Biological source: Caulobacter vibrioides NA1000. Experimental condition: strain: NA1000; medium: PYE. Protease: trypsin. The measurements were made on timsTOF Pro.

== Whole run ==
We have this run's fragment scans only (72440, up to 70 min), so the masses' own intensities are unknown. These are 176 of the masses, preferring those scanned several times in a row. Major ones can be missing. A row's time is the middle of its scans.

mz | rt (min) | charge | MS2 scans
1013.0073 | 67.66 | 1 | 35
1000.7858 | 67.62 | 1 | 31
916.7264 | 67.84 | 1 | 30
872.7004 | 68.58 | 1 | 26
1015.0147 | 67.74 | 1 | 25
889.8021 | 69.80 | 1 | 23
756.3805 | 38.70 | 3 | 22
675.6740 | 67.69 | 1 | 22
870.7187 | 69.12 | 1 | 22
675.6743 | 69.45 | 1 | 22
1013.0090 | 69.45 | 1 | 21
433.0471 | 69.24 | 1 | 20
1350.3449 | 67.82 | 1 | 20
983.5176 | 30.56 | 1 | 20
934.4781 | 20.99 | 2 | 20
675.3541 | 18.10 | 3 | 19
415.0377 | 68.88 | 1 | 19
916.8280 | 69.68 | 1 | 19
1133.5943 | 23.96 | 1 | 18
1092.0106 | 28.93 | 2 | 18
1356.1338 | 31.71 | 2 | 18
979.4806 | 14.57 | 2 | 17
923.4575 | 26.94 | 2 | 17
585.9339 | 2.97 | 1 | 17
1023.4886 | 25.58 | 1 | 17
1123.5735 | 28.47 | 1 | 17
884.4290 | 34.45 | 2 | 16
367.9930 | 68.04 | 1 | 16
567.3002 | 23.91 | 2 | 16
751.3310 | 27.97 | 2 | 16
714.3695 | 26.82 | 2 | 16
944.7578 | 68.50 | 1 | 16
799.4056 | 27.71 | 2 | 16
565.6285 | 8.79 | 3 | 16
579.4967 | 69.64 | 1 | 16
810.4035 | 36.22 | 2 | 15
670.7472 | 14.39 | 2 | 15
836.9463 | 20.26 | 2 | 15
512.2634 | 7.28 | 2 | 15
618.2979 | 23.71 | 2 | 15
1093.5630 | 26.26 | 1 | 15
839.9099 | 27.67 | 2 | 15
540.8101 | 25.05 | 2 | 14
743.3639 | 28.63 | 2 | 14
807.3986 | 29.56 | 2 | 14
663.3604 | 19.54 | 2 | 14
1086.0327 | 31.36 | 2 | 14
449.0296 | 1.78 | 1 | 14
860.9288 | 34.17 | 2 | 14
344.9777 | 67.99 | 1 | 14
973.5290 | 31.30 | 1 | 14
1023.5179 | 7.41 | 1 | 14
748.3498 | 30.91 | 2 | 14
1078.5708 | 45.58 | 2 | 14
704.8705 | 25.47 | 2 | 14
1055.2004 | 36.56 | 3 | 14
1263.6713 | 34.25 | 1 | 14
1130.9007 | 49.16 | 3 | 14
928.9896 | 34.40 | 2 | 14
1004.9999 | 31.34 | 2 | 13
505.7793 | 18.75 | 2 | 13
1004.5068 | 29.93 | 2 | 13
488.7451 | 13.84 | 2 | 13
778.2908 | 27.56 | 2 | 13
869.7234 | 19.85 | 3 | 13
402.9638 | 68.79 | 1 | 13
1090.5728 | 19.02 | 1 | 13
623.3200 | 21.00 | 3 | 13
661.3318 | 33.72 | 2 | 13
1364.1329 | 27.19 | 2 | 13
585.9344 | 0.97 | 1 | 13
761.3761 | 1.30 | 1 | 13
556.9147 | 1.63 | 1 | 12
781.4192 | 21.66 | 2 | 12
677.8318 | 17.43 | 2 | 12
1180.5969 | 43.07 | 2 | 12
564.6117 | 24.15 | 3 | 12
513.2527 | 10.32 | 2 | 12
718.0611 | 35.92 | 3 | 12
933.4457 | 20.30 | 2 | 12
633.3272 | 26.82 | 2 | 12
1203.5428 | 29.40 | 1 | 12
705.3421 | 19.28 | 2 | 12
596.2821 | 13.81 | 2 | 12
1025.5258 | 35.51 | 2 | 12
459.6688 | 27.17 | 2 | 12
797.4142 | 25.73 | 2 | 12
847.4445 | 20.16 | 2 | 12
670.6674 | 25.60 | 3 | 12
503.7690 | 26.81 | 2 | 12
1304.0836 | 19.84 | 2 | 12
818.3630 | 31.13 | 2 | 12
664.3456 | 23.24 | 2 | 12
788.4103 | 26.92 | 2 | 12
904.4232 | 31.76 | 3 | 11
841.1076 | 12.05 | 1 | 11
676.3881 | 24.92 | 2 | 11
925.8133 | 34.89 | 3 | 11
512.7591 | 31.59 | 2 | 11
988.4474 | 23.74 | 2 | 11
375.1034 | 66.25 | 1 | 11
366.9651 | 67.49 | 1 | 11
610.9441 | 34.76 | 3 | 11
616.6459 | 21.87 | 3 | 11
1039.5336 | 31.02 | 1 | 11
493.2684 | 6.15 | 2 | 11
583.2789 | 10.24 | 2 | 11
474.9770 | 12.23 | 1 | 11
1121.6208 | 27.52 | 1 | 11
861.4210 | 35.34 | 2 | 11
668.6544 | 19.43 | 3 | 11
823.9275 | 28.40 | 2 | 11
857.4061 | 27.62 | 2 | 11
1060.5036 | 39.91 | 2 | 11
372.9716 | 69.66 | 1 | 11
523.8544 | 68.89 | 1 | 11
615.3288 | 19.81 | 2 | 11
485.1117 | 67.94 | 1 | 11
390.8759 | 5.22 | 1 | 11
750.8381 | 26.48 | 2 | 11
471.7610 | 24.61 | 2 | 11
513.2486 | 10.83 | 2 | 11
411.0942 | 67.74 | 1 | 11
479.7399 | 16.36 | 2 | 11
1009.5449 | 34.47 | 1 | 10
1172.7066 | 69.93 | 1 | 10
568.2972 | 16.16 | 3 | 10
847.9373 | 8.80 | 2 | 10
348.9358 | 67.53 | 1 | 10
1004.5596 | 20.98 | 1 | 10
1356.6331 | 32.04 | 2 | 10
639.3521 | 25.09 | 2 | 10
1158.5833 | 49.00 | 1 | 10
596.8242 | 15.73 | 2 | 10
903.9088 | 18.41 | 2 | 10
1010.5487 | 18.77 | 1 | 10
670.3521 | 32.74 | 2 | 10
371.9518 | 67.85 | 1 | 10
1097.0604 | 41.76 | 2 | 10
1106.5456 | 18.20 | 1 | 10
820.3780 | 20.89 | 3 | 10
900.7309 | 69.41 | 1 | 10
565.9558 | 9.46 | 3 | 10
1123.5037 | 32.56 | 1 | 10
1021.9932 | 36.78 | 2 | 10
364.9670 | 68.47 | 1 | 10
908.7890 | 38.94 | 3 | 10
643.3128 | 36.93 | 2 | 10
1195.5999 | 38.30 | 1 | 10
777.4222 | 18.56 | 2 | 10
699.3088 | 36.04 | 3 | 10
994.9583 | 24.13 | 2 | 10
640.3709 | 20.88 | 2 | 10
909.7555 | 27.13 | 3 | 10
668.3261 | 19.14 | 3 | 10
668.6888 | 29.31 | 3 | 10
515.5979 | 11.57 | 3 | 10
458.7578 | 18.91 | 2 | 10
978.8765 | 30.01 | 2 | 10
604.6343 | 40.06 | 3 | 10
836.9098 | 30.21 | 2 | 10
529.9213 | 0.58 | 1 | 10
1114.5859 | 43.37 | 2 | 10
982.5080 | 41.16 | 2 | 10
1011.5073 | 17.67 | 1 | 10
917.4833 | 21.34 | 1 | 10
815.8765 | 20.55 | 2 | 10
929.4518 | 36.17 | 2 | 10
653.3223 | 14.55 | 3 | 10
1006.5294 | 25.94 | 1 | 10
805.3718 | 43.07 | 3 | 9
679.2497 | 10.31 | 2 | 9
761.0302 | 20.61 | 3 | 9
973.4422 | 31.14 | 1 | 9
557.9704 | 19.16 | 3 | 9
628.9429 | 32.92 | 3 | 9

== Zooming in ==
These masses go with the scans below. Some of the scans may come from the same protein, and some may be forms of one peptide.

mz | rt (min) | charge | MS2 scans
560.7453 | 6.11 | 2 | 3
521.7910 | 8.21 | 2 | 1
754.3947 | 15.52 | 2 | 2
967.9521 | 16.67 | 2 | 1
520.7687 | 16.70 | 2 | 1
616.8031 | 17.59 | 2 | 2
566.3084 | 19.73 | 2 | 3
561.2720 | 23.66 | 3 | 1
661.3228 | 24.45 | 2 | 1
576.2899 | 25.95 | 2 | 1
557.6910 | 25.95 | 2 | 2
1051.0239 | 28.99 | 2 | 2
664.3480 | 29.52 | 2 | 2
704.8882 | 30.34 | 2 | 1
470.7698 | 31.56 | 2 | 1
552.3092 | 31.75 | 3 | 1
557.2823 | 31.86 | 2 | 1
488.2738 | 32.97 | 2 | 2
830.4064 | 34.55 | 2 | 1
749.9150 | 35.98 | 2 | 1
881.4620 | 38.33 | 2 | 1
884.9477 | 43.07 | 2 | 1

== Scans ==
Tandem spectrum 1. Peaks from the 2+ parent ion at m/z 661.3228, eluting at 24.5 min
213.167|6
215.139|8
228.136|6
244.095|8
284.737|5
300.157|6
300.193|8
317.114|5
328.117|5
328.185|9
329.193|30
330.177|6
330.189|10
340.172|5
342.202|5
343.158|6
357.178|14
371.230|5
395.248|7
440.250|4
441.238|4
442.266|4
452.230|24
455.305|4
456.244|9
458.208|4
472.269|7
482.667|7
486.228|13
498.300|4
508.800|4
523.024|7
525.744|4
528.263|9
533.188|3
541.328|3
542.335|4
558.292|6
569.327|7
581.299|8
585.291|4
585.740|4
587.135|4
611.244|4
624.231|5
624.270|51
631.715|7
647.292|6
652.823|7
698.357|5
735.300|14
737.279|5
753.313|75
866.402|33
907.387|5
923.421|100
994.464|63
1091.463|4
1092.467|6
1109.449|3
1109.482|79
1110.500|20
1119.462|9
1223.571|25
Fragment matches: y3 at 452.230 | y5 at 624.270 | y6 at 753.313 | y7 at 866.402 | y8 at 923.421 | y9 at 994.464 | y10 at 1109.482 | b3 at 328.185 | b5 at 456.244 | b6 at 569.327 | y6-H2O at 735.300 | y10-H2O at 1091.463 | y10-NH3 at 1092.467 | a3 at 300.193 | int. LDA at 300.157 | int. LDAG at 357.178
Best match: VLDAGLEGDNYR [very strong, 99%]

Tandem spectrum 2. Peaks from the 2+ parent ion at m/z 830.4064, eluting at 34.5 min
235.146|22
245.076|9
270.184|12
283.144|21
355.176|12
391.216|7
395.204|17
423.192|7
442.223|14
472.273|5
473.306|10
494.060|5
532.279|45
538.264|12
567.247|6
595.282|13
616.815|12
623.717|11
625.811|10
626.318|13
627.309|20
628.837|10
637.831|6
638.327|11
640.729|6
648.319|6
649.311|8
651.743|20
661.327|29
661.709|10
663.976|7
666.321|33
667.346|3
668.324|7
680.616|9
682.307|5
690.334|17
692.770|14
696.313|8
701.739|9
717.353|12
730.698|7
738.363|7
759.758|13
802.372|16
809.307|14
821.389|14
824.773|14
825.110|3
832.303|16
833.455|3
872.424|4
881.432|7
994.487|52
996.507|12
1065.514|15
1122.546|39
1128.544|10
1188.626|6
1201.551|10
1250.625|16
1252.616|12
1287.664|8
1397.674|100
Fragment matches: y5 at 532.279 | y6 at 661.327 | y9 at 994.487 | y10 at 1065.514 | y11 at 1122.546 | y13 at 1250.625 | y13++ at 625.811 | y14 at 1397.674 | b5 at 538.264 | b6 at 595.282 | b7 at 666.321 | b11 at 1128.544 | y14-H2O++ at 690.334 | b7-H2O at 648.319 | b13-H2O at 1252.616 | a2 at 235.146 | a7 at 638.327 | p-H2O++ at 821.389 | y13++ isotope at 626.318
Best match: VYFGAGAYGIEAASQR [strong, 90%]

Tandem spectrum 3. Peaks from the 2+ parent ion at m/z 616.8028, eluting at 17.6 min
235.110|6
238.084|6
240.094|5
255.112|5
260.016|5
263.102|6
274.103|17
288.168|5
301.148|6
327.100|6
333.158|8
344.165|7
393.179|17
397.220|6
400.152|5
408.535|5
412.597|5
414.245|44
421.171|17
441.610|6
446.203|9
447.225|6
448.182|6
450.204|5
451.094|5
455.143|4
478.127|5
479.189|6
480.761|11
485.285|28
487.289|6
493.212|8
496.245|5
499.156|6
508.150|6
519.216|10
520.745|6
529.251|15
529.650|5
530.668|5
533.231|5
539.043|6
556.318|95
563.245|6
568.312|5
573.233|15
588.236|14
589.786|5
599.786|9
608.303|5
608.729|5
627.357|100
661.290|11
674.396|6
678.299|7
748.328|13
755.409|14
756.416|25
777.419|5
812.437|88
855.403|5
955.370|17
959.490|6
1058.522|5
Fragment matches: y4 at 414.245 | y5 at 485.285 | y6 at 556.318 | y7 at 627.357 | y8 at 755.409 | y9 at 812.437 | y10 at 959.490 | b3 at 274.103 | b4 at 421.171 | b8 at 748.328 | y4-NH3 at 397.220 | y11-NH3++ at 529.251 | b6-H2O at 588.236 | a4 at 393.179 | int. DF at 263.102 | int. FGQ at 333.158 | int. DFGQ at 448.182
Best match: SADFGQAAAPAAR [very strong, 99%]

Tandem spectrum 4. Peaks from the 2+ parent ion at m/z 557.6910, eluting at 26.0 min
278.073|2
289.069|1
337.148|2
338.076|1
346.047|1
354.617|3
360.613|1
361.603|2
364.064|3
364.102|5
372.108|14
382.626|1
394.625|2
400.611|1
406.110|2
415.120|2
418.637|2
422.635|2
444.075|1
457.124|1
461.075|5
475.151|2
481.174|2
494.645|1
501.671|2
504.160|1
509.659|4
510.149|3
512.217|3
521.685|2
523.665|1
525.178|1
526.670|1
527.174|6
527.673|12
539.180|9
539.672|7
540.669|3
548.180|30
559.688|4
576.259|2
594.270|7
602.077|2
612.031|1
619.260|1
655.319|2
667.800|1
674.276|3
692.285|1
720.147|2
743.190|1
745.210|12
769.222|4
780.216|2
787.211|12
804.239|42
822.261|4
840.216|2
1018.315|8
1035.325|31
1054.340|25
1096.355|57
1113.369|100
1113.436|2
Fragment matches: no assignments
Best match: none found

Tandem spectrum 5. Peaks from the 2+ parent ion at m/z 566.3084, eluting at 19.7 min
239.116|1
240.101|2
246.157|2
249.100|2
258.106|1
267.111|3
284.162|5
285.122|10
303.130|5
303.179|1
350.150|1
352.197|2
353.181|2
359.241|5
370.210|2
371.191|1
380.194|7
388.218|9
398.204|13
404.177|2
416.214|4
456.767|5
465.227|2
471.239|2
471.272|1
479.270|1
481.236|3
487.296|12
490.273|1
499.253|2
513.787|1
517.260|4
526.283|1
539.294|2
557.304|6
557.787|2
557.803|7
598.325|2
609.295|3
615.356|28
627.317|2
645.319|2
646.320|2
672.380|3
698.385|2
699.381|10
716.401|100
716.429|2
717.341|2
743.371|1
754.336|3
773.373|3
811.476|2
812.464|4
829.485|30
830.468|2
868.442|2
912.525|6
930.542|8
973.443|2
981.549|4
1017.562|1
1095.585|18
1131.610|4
Fragment matches: y2 at 246.157 | y3 at 359.241 | y4 at 487.296 | y5 at 615.356 | y6 at 716.401 | y7 at 829.485 | y8 at 930.542 | y9 at 1017.562 | b4 at 303.130 | b5 at 416.214 | b6 at 517.260 | b7 at 645.319 | b8 at 773.373 | y5-NH3 at 598.325 | y6-H2O at 698.385 | y6-NH3 at 699.381 | y7-H2O at 811.476 | y7-NH3 at 812.464 | y8-H2O at 912.525 | y8-H2O++ at 456.767 | b4-H2O at 285.122 | b5-H2O at 398.204 | b6-H2O at 499.253 | b7-H2O at 627.317 | b9-H2O at 868.442 | a5 at 388.218 | p-H2O++ at 557.304 | p-NH3++ at 557.803 | p at 1131.610 | int. QQL at 370.210
Best match: GGSTITQQLAR [very strong, 99%]

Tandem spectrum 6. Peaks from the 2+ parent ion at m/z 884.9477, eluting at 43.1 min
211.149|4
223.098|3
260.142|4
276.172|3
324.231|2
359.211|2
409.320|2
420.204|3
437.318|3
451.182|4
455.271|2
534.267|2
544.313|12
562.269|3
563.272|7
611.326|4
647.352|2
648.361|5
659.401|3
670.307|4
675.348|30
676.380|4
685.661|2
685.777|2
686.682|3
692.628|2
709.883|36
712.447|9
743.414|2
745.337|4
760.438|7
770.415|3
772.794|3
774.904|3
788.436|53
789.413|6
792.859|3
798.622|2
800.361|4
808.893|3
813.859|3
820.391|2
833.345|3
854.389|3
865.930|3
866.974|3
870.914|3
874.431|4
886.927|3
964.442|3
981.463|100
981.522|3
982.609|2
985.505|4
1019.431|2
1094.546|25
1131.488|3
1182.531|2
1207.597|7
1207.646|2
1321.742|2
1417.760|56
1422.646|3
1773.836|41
Fragment matches: y5 at 611.326 | y9 at 981.463 | y10 at 1094.546 | y11 at 1207.646 | y13 at 1417.760 | y14++ at 774.904 | b5 at 562.269 | b6 at 675.348 | b7 at 788.436 | y9-NH3 at 964.442 | b7-H2O at 770.415 | a7 at 760.438 | int. MPIL at 455.271
Best match: GYMPILLPSGETAYTR [strong, 90%]

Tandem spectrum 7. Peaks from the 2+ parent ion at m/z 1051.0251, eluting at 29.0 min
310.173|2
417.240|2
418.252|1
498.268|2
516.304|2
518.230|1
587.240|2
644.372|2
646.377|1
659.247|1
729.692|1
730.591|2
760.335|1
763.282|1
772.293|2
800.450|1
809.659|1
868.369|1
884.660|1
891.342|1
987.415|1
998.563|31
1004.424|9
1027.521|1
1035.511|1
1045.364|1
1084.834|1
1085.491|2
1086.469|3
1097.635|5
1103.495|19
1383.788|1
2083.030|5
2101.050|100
Fragment matches: y5 at 417.240 | y7 at 644.372 | y9 at 800.450 | y11 at 998.563 | y12 at 1097.635 | b10 at 891.342 | b11 at 1004.424 | b12 at 1103.495 | b7-H2O at 587.240 | b12-H2O at 1085.491 | b12-NH3 at 1086.469 | p at 2101.050
Best match: AGSQSSSDGNIVPTGVQVGGGVK [strong, 90%]

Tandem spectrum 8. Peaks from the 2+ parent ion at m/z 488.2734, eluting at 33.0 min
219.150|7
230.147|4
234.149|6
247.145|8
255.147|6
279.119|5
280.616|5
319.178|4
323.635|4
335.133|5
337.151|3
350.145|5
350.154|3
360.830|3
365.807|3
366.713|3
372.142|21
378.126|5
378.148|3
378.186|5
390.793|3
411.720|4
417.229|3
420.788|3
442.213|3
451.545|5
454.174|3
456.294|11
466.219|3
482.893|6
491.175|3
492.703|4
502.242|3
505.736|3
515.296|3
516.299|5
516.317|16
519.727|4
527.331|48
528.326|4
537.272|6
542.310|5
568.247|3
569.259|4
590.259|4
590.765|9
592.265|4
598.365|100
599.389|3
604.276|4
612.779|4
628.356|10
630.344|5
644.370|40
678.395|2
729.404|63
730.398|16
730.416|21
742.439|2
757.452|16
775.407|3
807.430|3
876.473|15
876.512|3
Fragment matches: y4 at 456.294 | y5 at 527.331 | y6 at 598.365 | y7 at 729.404 | y8 at 876.473 | b2 at 247.145 | b3 at 378.186 | y2-NH3 at 255.147 | b5-H2O at 502.242 | a2 at 219.150 | int. FMA at 350.154
Best match: VFMAAALPR [very strong, 99%]

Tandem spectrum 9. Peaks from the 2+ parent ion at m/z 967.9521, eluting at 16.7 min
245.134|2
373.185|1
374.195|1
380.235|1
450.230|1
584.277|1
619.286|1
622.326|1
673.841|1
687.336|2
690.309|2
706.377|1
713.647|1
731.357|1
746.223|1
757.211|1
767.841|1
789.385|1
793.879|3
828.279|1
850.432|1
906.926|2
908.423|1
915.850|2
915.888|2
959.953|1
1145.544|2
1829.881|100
Fragment matches: no assignments
Best match: unassigned

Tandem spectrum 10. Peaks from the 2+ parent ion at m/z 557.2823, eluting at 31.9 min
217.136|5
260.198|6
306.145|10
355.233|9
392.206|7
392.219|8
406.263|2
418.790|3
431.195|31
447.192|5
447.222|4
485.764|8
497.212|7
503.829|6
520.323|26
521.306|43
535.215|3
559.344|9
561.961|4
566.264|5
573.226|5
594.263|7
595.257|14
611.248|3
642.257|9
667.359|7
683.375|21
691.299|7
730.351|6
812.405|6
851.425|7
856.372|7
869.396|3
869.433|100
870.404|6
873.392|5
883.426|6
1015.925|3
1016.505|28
Fragment matches: y2 at 260.198 | y4 at 520.323 | y5 at 683.375 | y6 at 812.405 | y7 at 869.433 | y8 at 1016.505 | b4 at 431.195 | b5 at 594.263 | b6 at 691.299 | y7-H2O at 851.425 | a2 at 217.136 | a5 at 566.264
Best match: PFGEYPYLK [very strong, 99%]

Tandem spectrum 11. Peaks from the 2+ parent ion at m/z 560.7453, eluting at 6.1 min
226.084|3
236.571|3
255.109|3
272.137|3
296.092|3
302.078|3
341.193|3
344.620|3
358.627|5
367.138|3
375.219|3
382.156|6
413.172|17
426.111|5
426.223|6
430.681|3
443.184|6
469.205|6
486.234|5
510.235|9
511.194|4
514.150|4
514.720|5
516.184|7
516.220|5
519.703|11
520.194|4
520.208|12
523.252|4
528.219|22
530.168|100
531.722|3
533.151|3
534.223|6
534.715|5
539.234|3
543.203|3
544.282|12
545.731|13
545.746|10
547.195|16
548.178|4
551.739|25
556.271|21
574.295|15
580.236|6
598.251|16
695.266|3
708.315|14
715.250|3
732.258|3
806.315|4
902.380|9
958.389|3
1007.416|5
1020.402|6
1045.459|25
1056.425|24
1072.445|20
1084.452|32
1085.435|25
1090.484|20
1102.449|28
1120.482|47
Fragment matches: no assignments
Best match: unknown

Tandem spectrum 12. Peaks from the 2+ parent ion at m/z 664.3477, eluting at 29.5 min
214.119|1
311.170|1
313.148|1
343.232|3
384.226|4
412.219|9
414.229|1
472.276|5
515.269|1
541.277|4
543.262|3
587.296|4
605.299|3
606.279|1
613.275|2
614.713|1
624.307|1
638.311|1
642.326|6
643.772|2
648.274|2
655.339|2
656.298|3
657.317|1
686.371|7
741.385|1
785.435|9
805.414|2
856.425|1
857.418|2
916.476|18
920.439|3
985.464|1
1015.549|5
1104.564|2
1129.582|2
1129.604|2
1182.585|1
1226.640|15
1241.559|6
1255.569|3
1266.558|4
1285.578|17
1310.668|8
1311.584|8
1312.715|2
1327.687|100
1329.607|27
Fragment matches: y3 at 343.232 | y4 at 472.276 | y5 at 587.296 | y6 at 686.371 | y7 at 785.435 | y8 at 916.476 | y9 at 1015.549 | y10 at 1129.582 | y11 at 1226.640 | b3 at 313.148 | b4 at 412.219 | b5 at 543.262 | b6 at 642.326 | b7 at 741.385 | b8 at 856.425 | b9 at 985.464 | y7-H2O++ at 384.226 | b6-H2O at 624.307 | p-H2O++ at 655.339 | p at 1327.687 | int. PNV at 311.170 | int. PNVMV at 541.277
Best match: TPNVMVVDEPVK [very strong, 99%]

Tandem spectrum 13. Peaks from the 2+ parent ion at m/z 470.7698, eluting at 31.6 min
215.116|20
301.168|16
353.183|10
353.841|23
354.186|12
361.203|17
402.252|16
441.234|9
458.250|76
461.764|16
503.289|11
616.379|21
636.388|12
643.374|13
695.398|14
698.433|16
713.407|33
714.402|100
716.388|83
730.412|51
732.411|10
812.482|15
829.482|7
Fragment matches: y2 at 361.203 | y3 at 458.250 | y6 at 713.407 | y7 at 812.482 | b4-NH3 at 353.183 | p-H2O++ at 461.764
Best match: QVAALPWR [very strong, 98%]

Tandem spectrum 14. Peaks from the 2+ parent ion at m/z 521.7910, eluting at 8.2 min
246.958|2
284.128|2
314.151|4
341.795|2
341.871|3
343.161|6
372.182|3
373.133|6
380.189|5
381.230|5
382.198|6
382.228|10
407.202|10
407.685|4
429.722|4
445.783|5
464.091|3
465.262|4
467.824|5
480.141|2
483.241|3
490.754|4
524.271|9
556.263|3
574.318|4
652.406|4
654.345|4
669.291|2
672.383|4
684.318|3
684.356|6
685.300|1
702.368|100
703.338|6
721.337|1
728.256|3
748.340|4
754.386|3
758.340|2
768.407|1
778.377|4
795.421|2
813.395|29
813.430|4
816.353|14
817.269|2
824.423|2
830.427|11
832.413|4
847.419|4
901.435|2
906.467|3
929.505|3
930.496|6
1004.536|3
Fragment matches: y3 at 381.230 | y6 at 702.368 | y7 at 830.427 | y8 at 929.505 | y6-H2O at 684.356 | y7-NH3 at 813.395 | y7-NH3++ at 407.202 | int. PSHPH at 556.263
Best match: IVQPSHPHK [strong, 95%]

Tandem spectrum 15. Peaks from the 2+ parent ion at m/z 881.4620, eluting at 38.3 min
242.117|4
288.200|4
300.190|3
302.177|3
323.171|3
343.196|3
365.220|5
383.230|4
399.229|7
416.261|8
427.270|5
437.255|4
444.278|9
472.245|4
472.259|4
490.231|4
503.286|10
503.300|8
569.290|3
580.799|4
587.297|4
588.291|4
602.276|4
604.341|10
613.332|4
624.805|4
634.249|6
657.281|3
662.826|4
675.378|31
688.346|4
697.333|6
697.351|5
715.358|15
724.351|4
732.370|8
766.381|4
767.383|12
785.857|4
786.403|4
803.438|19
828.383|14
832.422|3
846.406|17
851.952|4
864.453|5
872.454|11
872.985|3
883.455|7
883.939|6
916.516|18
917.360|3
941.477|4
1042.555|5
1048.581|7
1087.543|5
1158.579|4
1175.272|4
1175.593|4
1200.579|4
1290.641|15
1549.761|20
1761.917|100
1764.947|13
Fragment matches: y2 at 288.200 | y3 at 416.261 | y4 at 503.300 | y5 at 604.341 | y6 at 675.378 | y7 at 803.438 | y8 at 916.516 | y11 at 1290.641 | y14 at 1549.761 | b3 at 300.190 | b6 at 587.297 | b7 at 715.358 | b8 at 846.406 | b10 at 1087.543 | b11 at 1158.579 | y3-NH3 at 399.229 | y7-NH3 at 786.403 | y14-H2O++ at 766.381 | b4-H2O at 383.230 | b6-H2O at 569.290 | b7-H2O at 697.351 | b8-H2O at 828.383 | b9-H2O at 941.477 | p-H2O++ at 872.454 | p at 1761.917
Best match: VISTADQMLQATSQLR [very strong, 99%]

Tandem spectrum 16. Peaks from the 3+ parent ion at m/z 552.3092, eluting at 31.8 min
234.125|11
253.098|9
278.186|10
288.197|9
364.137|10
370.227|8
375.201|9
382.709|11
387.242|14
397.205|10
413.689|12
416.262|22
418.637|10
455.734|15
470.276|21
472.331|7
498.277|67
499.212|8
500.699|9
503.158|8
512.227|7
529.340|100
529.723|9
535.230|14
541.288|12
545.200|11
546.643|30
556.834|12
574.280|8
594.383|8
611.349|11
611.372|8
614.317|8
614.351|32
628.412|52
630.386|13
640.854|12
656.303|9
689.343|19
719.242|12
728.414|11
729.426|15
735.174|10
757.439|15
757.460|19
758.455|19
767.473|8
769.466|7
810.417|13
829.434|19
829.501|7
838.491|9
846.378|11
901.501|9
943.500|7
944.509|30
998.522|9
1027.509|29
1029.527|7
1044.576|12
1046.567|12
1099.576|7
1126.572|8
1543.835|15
Fragment matches: y3 at 416.262 | y4 at 529.340 | y5 at 628.412 | y6 at 757.460 | y9 at 1044.576 | b3 at 370.227 | b4 at 498.277 | b5 at 611.372 | b9 at 1027.509 | b10 at 1126.572 | b7-NH3 at 810.417 | p-NH3+++ at 546.643
Best match: RVNQLTDAEVLQIR [very strong, 99%]

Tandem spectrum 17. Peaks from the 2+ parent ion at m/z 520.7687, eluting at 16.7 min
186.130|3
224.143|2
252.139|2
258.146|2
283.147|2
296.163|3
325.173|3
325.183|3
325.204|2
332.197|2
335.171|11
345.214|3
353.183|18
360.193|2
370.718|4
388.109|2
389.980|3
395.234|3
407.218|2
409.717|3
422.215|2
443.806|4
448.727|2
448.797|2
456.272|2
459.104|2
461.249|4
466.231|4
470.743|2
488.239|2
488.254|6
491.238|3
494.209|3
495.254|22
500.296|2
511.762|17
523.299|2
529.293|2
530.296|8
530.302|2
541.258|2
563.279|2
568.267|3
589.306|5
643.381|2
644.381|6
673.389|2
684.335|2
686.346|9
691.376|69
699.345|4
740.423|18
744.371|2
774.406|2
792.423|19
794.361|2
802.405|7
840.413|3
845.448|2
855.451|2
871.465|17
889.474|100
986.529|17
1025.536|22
Fragment matches: y3 at 360.193 | y4 at 461.249 | y6 at 699.345 | y7 at 855.451 | b5-NH3 at 563.279 | p-H2O++ at 511.762
Best match: GQRTHTNAR [weak, 60%]; else something unlisted [weak, 40%]

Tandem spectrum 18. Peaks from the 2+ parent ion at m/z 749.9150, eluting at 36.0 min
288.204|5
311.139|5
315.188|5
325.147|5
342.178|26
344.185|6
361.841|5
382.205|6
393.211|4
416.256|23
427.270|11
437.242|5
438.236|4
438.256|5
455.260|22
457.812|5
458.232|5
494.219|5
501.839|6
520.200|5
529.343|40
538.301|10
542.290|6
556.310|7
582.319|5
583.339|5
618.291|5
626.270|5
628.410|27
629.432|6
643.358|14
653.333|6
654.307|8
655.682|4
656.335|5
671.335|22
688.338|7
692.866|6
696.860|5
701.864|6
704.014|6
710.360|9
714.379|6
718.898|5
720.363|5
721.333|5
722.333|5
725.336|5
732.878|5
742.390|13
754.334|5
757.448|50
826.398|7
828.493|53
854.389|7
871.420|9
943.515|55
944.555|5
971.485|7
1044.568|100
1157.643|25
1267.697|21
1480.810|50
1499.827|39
Against scan 16, this peptide measures about 156.09 Da lighter. Shared peaks include scan 16's y3, y4, y5, y6 and y9. Shifted by that mass: scan 16's b4 to 342.178 (b3 here), b9 to 871.420 (b8 here).
Fragment matches: y2 at 288.204 | y3 at 416.256 | y4 at 529.343 | y5 at 628.410 | y6 at 757.448 | y7 at 828.493 | y8 at 943.515 | y9 at 1044.568 | y10 at 1157.643 | y11++ at 643.358 | b3 at 342.178 | b4 at 455.260 | b5 at 556.310 | b6 at 671.335 | b8 at 871.420 | y11-H2O at 1267.697 | b3-NH3 at 325.147 | b4-H2O at 437.242 | b4-NH3 at 438.236 | b5-H2O at 538.301 | b6-H2O at 653.333 | b6-NH3 at 654.307 | b7-NH3 at 725.336 | b8-NH3 at 854.389
Best match: VNQLTDAEVLQIR [very strong, 99%]

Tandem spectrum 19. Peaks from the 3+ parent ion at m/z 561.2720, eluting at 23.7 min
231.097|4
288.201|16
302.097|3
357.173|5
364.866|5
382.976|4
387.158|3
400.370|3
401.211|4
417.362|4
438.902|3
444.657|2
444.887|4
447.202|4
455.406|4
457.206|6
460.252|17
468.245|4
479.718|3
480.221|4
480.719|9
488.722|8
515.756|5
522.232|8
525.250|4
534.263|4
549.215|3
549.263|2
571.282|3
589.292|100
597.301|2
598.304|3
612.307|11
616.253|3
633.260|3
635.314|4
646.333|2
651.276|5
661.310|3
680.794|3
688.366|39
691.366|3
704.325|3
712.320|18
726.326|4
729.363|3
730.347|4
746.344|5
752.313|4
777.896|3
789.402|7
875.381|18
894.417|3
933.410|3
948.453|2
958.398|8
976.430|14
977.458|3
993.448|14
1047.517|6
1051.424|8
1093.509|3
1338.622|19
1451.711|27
Fragment matches: y2 at 288.201 | y4 at 460.252 | y5 at 589.292 | y6 at 688.366 | y7 at 789.402 | y10++ at 612.307 | y11 at 1338.622 | y12 at 1451.711 | b2 at 231.097 | b6 at 730.347 | b7++ at 447.202 | b9 at 1093.509 | y5-H2O at 571.282 | y9-H2O++ at 525.250 | y11-NH3++ at 661.310 | b5-H2O at 597.301 | b6-H2O at 712.320 | b7-H2O at 875.381 | b8-H2O at 976.430 | b8-H2O++ at 488.722 | int. EGD at 302.097 | int. DRD at 387.158
Best match: ETIDRDYTVEGDLR [very strong, 99%]

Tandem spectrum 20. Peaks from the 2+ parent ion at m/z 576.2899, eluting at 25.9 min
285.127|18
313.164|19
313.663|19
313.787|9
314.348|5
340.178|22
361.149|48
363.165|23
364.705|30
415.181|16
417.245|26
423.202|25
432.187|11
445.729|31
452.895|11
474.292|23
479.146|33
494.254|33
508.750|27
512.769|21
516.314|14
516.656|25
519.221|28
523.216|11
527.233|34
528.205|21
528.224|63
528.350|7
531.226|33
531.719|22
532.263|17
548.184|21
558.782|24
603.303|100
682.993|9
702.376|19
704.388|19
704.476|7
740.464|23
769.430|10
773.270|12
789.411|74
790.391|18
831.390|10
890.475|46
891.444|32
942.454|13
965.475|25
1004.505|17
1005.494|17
Fragment matches: y3 at 417.245 | y4 at 532.263 | y5 at 603.303 | y6 at 702.376 | y7 at 789.411 | y8 at 890.475 | y8++ at 445.729 | y10 at 1004.505 | b4 at 363.165 | b5-H2O at 432.187
Best match: FGGTSVADLER [very strong, 99%]

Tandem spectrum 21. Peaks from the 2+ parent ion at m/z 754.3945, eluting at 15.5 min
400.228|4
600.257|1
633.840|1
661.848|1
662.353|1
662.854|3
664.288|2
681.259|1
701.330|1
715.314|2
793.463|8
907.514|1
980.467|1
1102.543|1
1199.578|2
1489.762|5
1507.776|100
Fragment matches: y3 at 400.228 | y7 at 793.463 | y8 at 907.514 | y13++ at 661.848 | b8 at 715.314 | p at 1507.776 | y13++ isotope at 662.353
Best match: ANGPFGGNPPAKPQR [strong, 90%]

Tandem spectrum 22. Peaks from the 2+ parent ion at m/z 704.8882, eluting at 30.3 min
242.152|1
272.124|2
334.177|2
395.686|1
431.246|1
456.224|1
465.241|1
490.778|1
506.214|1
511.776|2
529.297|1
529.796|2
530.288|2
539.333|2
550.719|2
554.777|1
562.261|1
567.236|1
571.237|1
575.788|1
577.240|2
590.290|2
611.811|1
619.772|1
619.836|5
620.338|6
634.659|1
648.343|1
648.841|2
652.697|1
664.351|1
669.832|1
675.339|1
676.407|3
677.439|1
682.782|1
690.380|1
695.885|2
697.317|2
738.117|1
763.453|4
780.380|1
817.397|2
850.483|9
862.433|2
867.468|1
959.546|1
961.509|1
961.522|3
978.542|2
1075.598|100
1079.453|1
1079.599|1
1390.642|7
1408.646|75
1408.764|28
Fragment matches: y7 at 763.453 | y8 at 850.483 | y9 at 978.542 | y10 at 1075.598 | y11++ at 619.836 | y12++ at 648.343 | b3 at 334.177 | y9-NH3 at 961.522 | y10-H2O++ at 529.297 | y10-NH3++ at 529.796 | p-H2O++ at 695.885 | p at 1408.764 | y11++ isotope at 620.338 | y12++ isotope at 648.841
Best match: LGYPQSSTTTLLK [very strong, 99%]

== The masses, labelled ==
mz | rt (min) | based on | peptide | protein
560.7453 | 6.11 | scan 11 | no label | -
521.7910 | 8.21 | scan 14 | IVQPSHPHK | IclR family HTH transcriptional regulator (A0A0H3C8F4)
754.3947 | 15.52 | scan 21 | ANGPFGGNPPAKPQR | pbpX
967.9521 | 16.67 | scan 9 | no label | -
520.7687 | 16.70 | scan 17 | GQRTHTNAR (uncertain) | rpsM, if the peptide is right
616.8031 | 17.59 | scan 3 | SADFGQAAAPAAR | Methyl-accepting chemotaxis protein (A0A0H3CEE6)
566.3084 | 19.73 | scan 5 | GGSTITQQLAR | pbpX
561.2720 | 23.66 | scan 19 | ETIDRDYTVEGDLR | rpsM
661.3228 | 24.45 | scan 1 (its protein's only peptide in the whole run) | VLDAGLEGDNYR | PepSY peptidase propeptide domain protein (A0A0H3CBP7) (rests on one peptide)
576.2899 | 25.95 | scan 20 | FGGTSVADLER | Aspartokinase (A0A0H3C6R1)
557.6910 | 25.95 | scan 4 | no label | -
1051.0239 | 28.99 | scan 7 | AGSQSSSDGNIVPTGVQVGGGVK | flgG
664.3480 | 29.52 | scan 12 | TPNVMVVDEPVK | pbpX
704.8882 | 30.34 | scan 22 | LGYPQSSTTTLLK | IclR family HTH transcriptional regulator (A0A0H3C8F4)
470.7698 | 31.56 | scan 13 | QVAALPWR | Phosphohydrolase, MutT/nudix family protein (A0A0H3CBV5)
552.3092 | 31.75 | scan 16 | RVNQLTDAEVLQIR | rpsM
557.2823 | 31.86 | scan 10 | PFGEYPYLK | Phosphohydrolase, MutT/nudix family protein (A0A0H3CBV5)
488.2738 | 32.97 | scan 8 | VFMAAALPR | pbpX
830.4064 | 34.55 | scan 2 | VYFGAGAYGIEAASQR | pbpX
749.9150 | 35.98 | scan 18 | VNQLTDAEVLQIR | rpsM
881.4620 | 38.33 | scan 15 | VISTADQMLQATSQLR | flgG
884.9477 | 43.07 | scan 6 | GYMPILLPSGETAYTR | flgG

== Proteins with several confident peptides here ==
- Scans 2, 5, 8, 12 and 21: 5 peptides of Multimodular transpeptidase-transglycosylase PbpX (pbpX, A0A0H3C6C5). These scans cover residues 2-16, 132-142, 182-197, 382-393 and 593-601 of its 653 residues.
- Scans 6, 7 and 15: 3 peptides of Flagellar basal-body rod protein FlgG (flgG, Q06172). These scans cover residues 51-73, 101-116 and 246-261 of its 262 residues.
- Scans 10 and 13: 2 peptides of Phosphohydrolase, MutT/nudix family protein (CCNA_02354, A0A0H3CBV5). These scans cover residues 21-28 and 82-90 of its 187 residues.
- Scans 14 and 22: 2 peptides of IclR family HTH transcriptional regulator (CCNA_01888, A0A0H3C8F4). These scans cover residues 35-47 and 117-125 of its 257 residues.
- Scans 16, 18 and 19: 3 peptides of Small ribosomal subunit protein uS13 (rpsM, B8H4F6). These scans cover residues 44-71 of its 122 residues. Scan 17 may belong here too.